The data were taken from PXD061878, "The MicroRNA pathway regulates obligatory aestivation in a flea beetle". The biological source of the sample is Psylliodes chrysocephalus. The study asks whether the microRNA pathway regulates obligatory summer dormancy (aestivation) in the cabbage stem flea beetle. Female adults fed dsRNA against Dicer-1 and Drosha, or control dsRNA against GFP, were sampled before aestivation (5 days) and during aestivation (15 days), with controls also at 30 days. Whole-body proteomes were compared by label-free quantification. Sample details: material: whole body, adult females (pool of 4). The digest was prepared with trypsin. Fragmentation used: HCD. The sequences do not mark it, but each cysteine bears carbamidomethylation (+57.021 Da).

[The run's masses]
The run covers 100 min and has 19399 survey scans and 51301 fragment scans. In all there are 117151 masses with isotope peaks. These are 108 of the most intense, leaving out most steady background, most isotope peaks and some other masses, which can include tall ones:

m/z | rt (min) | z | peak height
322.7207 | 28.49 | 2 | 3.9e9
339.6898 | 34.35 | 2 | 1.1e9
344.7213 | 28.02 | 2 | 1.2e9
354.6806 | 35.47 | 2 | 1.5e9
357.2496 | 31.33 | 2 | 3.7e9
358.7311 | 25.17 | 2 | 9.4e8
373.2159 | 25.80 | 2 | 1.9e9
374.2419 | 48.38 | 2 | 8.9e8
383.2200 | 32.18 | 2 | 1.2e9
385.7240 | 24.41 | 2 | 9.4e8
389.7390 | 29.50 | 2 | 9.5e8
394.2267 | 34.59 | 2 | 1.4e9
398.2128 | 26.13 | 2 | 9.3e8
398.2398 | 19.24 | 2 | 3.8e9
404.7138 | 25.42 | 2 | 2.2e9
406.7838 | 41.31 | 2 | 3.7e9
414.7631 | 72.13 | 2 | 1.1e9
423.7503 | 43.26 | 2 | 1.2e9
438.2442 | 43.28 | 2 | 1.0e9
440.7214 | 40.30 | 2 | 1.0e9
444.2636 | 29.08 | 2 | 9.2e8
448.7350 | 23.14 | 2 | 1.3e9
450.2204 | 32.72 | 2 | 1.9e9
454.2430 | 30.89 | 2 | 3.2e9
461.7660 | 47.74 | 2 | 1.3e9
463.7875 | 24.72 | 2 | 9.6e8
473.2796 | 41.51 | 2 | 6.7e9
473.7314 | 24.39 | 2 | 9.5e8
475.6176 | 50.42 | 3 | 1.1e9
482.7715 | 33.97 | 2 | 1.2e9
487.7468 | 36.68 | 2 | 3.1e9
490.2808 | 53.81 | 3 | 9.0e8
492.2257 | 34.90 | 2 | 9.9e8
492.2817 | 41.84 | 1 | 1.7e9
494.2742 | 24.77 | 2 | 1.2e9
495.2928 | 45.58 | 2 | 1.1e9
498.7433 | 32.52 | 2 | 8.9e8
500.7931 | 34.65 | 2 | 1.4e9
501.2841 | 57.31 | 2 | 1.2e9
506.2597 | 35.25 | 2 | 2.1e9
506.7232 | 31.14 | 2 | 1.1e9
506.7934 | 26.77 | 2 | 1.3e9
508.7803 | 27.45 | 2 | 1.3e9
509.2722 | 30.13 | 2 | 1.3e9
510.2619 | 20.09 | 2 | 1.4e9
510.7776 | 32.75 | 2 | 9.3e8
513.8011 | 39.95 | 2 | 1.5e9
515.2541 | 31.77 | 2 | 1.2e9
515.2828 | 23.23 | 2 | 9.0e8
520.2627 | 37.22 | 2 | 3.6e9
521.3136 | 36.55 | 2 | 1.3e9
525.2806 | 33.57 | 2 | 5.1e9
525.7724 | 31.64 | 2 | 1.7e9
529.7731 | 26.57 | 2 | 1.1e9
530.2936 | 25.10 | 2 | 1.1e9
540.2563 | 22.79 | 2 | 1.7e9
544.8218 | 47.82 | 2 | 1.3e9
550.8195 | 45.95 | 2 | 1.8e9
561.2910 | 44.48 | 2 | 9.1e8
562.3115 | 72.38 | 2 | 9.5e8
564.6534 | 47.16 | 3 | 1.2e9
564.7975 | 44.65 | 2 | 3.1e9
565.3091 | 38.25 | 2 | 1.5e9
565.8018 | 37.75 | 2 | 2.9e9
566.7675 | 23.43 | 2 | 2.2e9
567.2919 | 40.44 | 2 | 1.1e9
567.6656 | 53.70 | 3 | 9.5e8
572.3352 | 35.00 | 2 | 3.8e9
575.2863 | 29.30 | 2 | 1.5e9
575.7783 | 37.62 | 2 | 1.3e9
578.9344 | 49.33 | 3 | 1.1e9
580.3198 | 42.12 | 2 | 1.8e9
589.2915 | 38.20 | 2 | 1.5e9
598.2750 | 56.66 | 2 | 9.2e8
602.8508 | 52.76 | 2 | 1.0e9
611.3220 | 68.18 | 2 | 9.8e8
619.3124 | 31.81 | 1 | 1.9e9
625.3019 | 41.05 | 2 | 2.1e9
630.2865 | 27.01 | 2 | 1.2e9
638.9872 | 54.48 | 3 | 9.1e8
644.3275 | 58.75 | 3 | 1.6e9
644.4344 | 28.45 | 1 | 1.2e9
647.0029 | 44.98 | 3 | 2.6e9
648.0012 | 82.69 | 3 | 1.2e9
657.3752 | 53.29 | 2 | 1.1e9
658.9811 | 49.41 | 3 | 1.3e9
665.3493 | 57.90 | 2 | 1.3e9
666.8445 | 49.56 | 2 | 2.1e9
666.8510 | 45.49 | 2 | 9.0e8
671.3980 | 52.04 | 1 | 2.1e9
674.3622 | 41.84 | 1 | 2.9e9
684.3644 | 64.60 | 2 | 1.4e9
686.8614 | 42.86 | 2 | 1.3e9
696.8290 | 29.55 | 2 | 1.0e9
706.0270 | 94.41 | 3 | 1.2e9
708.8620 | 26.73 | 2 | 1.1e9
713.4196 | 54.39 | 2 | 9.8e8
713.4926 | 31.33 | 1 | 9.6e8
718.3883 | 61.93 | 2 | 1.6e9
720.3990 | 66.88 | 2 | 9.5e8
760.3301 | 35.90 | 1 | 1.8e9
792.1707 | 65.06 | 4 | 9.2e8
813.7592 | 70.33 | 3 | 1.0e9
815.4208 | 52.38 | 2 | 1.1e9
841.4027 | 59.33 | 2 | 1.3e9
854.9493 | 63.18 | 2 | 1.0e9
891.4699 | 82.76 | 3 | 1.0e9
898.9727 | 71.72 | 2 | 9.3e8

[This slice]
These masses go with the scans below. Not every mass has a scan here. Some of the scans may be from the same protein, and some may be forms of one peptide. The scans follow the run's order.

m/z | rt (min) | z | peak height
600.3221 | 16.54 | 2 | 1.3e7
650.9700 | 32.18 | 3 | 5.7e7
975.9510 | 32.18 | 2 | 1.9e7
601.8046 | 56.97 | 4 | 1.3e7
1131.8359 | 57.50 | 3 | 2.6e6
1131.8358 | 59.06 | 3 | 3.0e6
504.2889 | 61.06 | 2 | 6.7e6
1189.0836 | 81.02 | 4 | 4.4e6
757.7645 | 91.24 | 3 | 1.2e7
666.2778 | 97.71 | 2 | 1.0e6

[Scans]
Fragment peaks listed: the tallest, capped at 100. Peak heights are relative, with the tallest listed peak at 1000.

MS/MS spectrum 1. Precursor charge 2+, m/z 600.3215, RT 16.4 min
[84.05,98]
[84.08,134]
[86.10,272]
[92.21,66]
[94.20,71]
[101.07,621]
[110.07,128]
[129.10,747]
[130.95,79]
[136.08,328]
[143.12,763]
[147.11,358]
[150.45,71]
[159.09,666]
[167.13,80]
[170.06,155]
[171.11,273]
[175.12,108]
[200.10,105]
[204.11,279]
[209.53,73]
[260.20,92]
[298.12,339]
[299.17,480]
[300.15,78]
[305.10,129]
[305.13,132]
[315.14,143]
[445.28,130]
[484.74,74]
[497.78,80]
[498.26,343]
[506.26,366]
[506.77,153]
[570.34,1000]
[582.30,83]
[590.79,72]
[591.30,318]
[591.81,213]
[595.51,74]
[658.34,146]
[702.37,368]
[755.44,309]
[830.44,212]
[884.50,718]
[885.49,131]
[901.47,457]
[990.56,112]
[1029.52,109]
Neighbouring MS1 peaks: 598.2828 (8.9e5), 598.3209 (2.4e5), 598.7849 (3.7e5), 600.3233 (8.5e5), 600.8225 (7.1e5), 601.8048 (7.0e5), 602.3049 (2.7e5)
Fragment assignments: 147.11 = y(1) +K, 260.20 = y(2) +L, 445.28 = y(4) +GQ, 702.37 = y(6) +EQ, 830.44 = y(7) +Q, 901.47 = y(8) +A, 1029.52 = y(9) +Q, 171.11 = b(2) +GI, 299.17 = b(3) +Q, 498.26 = b(5) +AQ, 129.10 = y(1)-H2O, 506.26 = y(9)-H2O(2+), 143.12 = a(2), 591.81 = p-NH3(2+), 84.05 = Imm-E-H2O, 84.08 = Imm-K-NH3, 86.10 = Imm-L/I, 101.07 = Imm-Q
Candidate peptides: {"GIQAQEQGQLK": "very high"}

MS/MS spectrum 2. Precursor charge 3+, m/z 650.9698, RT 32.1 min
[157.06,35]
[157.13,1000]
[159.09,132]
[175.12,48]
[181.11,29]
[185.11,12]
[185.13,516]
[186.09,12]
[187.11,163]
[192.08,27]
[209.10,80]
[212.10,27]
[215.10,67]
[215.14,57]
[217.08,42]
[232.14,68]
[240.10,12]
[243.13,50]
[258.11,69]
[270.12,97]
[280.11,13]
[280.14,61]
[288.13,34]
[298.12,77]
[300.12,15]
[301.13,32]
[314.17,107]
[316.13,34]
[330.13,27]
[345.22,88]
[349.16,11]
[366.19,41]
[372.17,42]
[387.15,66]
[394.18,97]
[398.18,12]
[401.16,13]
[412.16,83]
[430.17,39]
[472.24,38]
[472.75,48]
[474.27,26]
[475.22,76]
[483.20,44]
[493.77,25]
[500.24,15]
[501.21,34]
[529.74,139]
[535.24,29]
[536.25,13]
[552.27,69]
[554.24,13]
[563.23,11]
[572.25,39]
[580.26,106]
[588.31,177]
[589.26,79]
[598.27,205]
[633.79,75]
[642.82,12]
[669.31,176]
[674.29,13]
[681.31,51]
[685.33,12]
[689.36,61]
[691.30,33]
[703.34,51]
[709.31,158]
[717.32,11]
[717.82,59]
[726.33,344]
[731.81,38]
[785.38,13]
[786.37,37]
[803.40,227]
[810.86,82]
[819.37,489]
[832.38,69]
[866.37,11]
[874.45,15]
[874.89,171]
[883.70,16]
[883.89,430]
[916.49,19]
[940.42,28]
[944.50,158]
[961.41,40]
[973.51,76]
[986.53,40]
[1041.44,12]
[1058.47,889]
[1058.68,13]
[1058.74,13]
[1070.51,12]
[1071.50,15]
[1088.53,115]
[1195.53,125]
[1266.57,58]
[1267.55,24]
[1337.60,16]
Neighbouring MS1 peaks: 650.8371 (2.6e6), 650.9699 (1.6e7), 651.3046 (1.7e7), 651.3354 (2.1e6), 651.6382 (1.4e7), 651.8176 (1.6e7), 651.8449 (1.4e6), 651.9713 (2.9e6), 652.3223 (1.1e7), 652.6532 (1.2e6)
Fragment assignments: 175.12 = y(1) +R, 232.14 = y(2) +G, 345.22 = y(3) +I, 474.27 = y(4) +E, 588.31 = y(5) +N, 703.34 = y(6) +D, 832.38 = y(7) +E, 961.41 = y(8) +E, 1058.47 = y(9) +P, 529.74 = y(9)(2+), 1195.53 = y(10) +H, 598.27 = y(10)(2+), 1266.57 = y(11) +A, 633.79 = y(11)(2+), 1337.60 = y(12) +A, 669.31 = y(12)(2+), 726.33 = y(13)(2+) +N, 819.37 = y(14)(2+) +W, 883.89 = y(15)(2+) +E, 185.13 = b(2) +AL, 314.17 = b(3) +E, 685.33 = b(6) +WNA, 717.32 = y(13)-H2O(2+), 717.82 = y(13)-NH3(2+), 810.86 = y(14)-NH3(2+), 874.89 = y(15)-H2O(2+), 157.13 = a(2), 181.11 = int. AH-CO, 186.09 = int. NA, 209.10 = int. AH, 215.14 = int. LE-CO, 243.13 = int. LE, 280.14 = int. AAH, 288.13 = int. EW-CO, 298.12 = int. EW-H2O, 301.13 = int. WN, 316.13 = int. EW, 372.17 = int. WNA, 394.18 = int. NAAH, 412.16 = int. EWN-H2O, 430.17 = int. EWN, 501.21 = int. EWNA, 159.09 = Imm-W
Candidate peptides: {"ALEWNAAHPEEDNEIGR": "very high"}
Probable second peptide in the scan: DVDGLNTINEGR (2+, m/z 651.81): 215.10 = b(2), 330.13 = b(3), 387.15 = b(4), 475.22 = y(4), 689.36 = y(6), 803.40 = y(7), 973.51 = y(9), 1071.50 = b(10), 1088.53 = y(10)

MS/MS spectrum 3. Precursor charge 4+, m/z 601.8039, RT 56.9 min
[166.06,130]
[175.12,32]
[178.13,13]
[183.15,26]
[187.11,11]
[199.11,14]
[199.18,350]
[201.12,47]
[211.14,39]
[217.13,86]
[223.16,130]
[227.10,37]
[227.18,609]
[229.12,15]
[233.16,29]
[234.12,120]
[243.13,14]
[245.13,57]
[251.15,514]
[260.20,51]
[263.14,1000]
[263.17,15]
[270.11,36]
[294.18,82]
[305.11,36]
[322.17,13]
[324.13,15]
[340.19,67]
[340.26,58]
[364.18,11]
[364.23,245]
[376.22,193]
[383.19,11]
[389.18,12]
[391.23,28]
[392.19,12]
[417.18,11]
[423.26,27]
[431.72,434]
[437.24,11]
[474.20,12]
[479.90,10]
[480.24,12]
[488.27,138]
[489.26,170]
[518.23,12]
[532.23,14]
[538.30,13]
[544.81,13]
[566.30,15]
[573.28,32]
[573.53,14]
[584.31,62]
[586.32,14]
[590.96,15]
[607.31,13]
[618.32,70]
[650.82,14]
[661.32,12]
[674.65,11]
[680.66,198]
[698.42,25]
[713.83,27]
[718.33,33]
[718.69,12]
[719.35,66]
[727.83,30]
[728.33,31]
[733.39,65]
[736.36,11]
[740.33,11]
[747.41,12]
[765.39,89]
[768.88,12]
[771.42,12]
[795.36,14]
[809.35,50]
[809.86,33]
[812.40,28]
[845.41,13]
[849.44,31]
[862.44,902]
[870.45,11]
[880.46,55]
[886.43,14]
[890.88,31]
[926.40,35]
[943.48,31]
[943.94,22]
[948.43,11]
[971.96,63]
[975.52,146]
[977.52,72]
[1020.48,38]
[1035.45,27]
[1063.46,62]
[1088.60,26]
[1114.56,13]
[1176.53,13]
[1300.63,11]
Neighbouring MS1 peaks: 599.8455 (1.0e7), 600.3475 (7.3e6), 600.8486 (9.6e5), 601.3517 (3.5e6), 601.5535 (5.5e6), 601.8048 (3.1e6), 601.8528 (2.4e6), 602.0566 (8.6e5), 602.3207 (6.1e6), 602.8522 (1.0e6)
Fragment assignments: 260.20 = y(2) +IK, 423.26 = y(3) +Y, 586.32 = y(4) +Y, 733.39 = y(5) +F, 880.46 = y(6) +F, 977.52 = y(7) +P, 489.26 = y(7)(2+), 1114.56 = y(8) +H, 1300.63 = y(10) +AD, 650.82 = y(10)(2+), 719.35 = y(11)(2+) +H, 479.90 = y(11)(3+), 768.88 = y(12)(2+) +V, 812.40 = y(13)(2+) +S, 590.96 = y(14)(3+) +F, 971.96 = y(16)(2+) +GD, 1020.48 = y(17)(2+) +P, 680.66 = y(17)(3+), 573.28 = y(19)(4+) +HI, 251.15 = b(2) +IH, 364.23 = b(3) +I, 849.44 = b(8)-H2O, 223.16 = a(2), 270.11 = int. PGD, 324.13 = int. HAD, 383.19 = int. IPGD, 392.19 = int. PFF, 417.18 = int. PGDF, 480.24 = y(11)(3+) isotope, 573.53 = y(19)(4+) isotope
Candidate peptides: {"IHIPGDFSVHADHPFFYYIK with an M+1 precursor": "very high"}

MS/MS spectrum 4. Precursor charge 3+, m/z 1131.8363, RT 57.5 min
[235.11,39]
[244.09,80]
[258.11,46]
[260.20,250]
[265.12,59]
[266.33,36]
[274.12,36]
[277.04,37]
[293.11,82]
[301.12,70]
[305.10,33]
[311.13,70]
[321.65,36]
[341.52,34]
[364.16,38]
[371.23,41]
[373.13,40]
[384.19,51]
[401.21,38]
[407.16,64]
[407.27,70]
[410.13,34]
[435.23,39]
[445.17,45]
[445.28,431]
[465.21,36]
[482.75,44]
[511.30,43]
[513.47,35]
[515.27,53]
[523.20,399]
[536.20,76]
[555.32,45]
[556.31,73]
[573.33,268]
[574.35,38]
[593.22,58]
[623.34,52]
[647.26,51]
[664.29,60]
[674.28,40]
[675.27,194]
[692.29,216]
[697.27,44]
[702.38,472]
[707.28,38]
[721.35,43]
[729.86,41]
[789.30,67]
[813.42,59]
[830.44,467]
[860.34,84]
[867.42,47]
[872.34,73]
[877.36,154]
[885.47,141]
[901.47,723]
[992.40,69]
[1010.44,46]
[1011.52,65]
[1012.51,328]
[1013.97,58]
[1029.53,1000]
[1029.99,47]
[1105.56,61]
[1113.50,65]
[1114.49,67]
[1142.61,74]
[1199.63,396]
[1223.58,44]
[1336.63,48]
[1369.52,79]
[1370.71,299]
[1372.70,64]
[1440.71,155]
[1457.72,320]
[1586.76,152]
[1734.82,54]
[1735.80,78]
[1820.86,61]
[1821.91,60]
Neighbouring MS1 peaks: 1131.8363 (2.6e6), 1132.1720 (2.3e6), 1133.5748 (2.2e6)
Fragment assignments: 260.20 = y(2) +LK, 445.28 = y(4) +GQ, 573.33 = y(5) +Q, 702.38 = y(6) +E, 830.44 = y(7) +Q, 901.47 = y(8) +A, 1029.53 = y(9) +Q, 515.27 = y(9)(2+), 1142.61 = y(10) +I, 1199.63 = y(11) +G, 1370.71 = y(13) +GN, 1457.72 = y(14) +S, 1586.76 = y(15) +E, 867.42 = y(16)(2+) +F, 1820.86 = y(17) +S, 293.11 = b(2) +YE, 407.16 = b(3) +N, 536.20 = b(4) +E, 593.22 = b(5) +G, 692.29 = b(6) +V, 877.36 = b(8) +NA, 992.40 = b(9) +D, 371.23 = y(3)-NH3, 556.31 = y(5)-NH3, 813.42 = y(7)-NH3, 1011.52 = y(9)-H2O, 1012.51 = y(9)-NH3, 1440.71 = y(14)-NH3, 674.28 = b(6)-H2O, 675.27 = b(6)-NH3, 789.30 = b(7)-NH3, 860.34 = b(8)-NH3, 1369.52 = b(13)-NH3, 265.12 = a(2), 235.11 = int. SF, 244.09 = int. EN, 258.11 = int. QE, 274.12 = int. SW, 301.12 = int. NEG
Candidate peptides: {"YENEGVNADGSYSWSFESGNGIQAQEQGQLK with an M+1 precursor": "very high"}

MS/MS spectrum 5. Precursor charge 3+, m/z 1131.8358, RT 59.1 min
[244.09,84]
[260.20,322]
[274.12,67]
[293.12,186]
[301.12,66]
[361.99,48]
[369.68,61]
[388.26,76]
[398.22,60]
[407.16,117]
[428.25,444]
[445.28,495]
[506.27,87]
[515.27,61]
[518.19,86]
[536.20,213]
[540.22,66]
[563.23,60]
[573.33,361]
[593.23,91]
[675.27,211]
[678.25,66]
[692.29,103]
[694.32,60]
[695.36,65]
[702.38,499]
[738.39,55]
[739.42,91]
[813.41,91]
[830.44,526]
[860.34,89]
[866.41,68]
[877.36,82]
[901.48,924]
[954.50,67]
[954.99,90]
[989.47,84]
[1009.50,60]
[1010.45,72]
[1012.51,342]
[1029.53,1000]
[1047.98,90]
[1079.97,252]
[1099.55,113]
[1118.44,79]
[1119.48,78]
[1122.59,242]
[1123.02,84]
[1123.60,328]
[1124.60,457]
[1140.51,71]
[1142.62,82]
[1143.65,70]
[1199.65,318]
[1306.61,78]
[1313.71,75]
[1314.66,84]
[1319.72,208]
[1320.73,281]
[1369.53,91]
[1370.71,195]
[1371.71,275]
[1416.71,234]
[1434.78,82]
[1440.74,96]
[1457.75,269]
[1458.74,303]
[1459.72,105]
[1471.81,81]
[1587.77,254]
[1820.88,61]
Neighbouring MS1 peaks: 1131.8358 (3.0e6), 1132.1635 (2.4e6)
Fragment assignments: 260.20 = y(2) +LK, 388.26 = y(3) +Q, 445.28 = y(4) +G, 573.33 = y(5) +Q, 702.38 = y(6) +E, 830.44 = y(7) +Q, 901.48 = y(8) +A, 1029.53 = y(9) +Q, 515.27 = y(9)(2+), 1142.62 = y(10) +I, 1199.65 = y(11) +G, 1313.71 = y(12) +N, 1370.71 = y(13) +G, 1457.75 = y(14) +S, 1820.88 = y(17) +SFE, 293.12 = b(2) +YE, 407.16 = b(3) +N, 536.20 = b(4) +E, 593.23 = b(5) +G, 692.29 = b(6) +V, 877.36 = b(8) +NA, 428.25 = y(4)-NH3, 813.41 = y(7)-NH3, 1012.51 = y(9)-NH3, 506.27 = y(9)-H2O(2+), 1124.60 = y(10)-H2O, 1440.74 = y(14)-NH3, 518.19 = b(4)-H2O, 675.27 = b(6)-NH3, 860.34 = b(8)-NH3, 1118.44 = b(11)-H2O, 1369.53 = b(13)-NH3, 244.09 = int. EN, 274.12 = int. SW, 301.12 = int. NEG, 1371.71 = y(13) isotope, 1458.74 = y(14) isotope
Candidate peptides: {"YENEGVNADGSYSWSFESGNGIQAQEQGQLK with an M+1 precursor": "moderate", "YENEGVNADGSYSWSFESGN[Deamidated]GIQAQEQGQLK": "very low"}
Either deamidation, or the instrument picked a heavier isotope.

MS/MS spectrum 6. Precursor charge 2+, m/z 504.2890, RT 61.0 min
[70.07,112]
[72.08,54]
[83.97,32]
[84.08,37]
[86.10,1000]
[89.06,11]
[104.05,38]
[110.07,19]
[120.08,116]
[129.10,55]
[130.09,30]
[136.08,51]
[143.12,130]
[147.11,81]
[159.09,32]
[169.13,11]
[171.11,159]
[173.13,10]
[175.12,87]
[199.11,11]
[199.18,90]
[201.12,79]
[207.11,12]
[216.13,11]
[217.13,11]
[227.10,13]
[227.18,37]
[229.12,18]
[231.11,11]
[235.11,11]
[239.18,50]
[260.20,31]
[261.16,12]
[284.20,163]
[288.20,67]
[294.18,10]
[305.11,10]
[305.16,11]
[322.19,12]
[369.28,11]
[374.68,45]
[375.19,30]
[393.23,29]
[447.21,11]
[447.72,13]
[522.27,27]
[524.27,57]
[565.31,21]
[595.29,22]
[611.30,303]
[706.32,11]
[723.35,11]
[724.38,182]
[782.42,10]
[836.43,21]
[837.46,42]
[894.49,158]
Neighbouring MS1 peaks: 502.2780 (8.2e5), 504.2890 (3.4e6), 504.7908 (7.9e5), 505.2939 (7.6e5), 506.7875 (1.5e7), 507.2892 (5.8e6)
Fragment assignments: 147.11 = y(1) +K, 724.38 = y(5), 837.46 = y(6) +L, 894.49 = y(7) +G, 171.11 = b(2) +IG, 284.20 = b(3) +L, 129.10 = y(1)-H2O, 130.09 = y(1)-NH3, 143.12 = a(2), 261.16 = int. LF, 70.07 = Imm-P, 84.08 = Imm-K-NH3, 86.10 = Imm-L/I, 120.08 = Imm-F, 159.09 = Imm-W
Candidate peptides: {"IGLFFWPK": "low"}

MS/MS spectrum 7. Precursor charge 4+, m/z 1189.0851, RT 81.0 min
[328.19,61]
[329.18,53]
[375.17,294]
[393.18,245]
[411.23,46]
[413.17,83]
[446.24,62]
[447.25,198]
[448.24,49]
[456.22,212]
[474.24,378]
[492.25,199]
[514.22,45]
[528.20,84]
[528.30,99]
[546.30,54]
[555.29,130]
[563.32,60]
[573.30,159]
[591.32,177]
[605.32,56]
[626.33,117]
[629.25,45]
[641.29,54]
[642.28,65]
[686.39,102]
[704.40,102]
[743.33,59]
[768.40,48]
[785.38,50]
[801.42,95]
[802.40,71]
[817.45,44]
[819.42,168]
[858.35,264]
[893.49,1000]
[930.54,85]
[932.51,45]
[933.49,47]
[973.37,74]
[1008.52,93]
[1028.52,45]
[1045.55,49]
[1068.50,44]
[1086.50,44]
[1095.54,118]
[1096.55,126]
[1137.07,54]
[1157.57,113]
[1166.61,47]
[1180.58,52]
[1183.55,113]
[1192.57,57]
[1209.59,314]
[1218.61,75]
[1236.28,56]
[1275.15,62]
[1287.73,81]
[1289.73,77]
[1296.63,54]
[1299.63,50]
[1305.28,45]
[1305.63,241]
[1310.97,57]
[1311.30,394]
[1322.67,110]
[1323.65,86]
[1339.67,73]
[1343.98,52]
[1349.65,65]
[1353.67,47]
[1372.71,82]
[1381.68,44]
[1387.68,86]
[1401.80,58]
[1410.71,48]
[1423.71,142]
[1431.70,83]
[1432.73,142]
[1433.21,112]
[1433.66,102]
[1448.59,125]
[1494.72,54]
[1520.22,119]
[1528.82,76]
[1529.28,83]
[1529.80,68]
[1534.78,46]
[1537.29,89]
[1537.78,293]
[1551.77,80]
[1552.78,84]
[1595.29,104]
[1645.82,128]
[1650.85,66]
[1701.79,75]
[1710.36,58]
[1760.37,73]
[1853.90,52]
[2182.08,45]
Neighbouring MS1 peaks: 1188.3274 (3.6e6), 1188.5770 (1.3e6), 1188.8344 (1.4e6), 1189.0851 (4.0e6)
Fragment assignments: no assignments
Candidate peptides: none found

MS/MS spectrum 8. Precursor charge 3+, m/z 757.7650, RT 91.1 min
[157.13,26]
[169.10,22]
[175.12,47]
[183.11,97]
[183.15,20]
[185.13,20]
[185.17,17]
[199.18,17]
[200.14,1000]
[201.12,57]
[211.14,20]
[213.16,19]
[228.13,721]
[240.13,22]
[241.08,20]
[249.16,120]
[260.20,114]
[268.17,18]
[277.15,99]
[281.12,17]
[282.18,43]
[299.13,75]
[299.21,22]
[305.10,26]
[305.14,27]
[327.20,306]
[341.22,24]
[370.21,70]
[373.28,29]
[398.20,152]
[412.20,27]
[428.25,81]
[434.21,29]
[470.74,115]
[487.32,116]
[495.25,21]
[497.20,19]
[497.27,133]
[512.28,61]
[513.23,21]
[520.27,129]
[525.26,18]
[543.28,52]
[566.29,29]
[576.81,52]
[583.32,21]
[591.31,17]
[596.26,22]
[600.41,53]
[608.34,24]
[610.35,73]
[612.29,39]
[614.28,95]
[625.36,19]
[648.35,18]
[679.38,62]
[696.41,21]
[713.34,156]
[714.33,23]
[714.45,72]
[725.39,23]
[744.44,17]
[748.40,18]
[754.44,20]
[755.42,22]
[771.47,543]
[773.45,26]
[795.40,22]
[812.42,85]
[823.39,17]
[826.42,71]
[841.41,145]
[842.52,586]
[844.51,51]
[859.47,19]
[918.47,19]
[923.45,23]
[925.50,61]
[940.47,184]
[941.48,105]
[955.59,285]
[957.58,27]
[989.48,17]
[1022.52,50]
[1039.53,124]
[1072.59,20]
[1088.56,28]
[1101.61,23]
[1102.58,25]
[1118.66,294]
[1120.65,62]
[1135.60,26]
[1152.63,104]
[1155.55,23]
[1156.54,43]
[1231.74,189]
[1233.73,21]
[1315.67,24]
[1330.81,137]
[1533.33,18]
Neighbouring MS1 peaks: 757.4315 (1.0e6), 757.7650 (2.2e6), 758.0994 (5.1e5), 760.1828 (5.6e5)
Fragment assignments: no assignments
Candidate peptides: not identified

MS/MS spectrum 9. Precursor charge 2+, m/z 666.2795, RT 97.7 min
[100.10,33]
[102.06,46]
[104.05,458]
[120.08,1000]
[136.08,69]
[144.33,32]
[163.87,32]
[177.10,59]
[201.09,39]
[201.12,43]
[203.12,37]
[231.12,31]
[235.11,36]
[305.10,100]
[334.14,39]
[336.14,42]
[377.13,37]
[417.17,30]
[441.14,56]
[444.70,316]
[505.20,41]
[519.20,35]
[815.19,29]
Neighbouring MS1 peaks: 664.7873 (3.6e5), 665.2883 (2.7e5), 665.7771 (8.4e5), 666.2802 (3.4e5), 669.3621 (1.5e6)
Fragment assignments: no assignments
Candidate peptides: no reliable match

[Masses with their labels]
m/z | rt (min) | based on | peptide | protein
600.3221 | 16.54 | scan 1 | GIQAQEQGQLK | Uncharacterized protein (A0A9P0CTY3)
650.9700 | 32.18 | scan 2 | ALEWNAAHPEEDNEIGR | Uncharacterized protein (A0A9P0CTY3)
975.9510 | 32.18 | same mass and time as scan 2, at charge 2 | ALEWNAAHPEEDNEIGR | Uncharacterized protein (A0A9P0CTY3)
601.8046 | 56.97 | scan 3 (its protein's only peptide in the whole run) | IHIPGDFSVHADHPFFYYIK with an M+1 precursor | Serpin domain-containing protein (A0A9P0CR92) (rests on one peptide)
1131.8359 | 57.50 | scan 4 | YENEGVNADGSYSWSFESGNGIQAQEQGQLK with an M+1 precursor | Uncharacterized protein (A0A9P0CTY3)
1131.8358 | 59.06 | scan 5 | YENEGVNADGSYSWSFESGNGIQAQEQGQLK with an M+1 precursor (uncertain) | Uncharacterized protein (A0A9P0CTY3)
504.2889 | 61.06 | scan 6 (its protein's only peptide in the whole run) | IGLFFWPK (only a guess) | Moesin/ezrin/radixin homolog 1 (A0A9P0CP06), if the peptide is right (rests on one peptide)
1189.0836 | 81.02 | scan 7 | unassigned | -
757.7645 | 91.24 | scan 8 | unassigned | -
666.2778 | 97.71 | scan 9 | unassigned | -

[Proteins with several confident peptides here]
- Scans 1, 2, 4 and 5: 3 peptides of Uncharacterized protein (PSYICH_LOCUS5423, A0A9P0CTY3). These scans cover residues 43-73 and 129-145 of its 177 residues.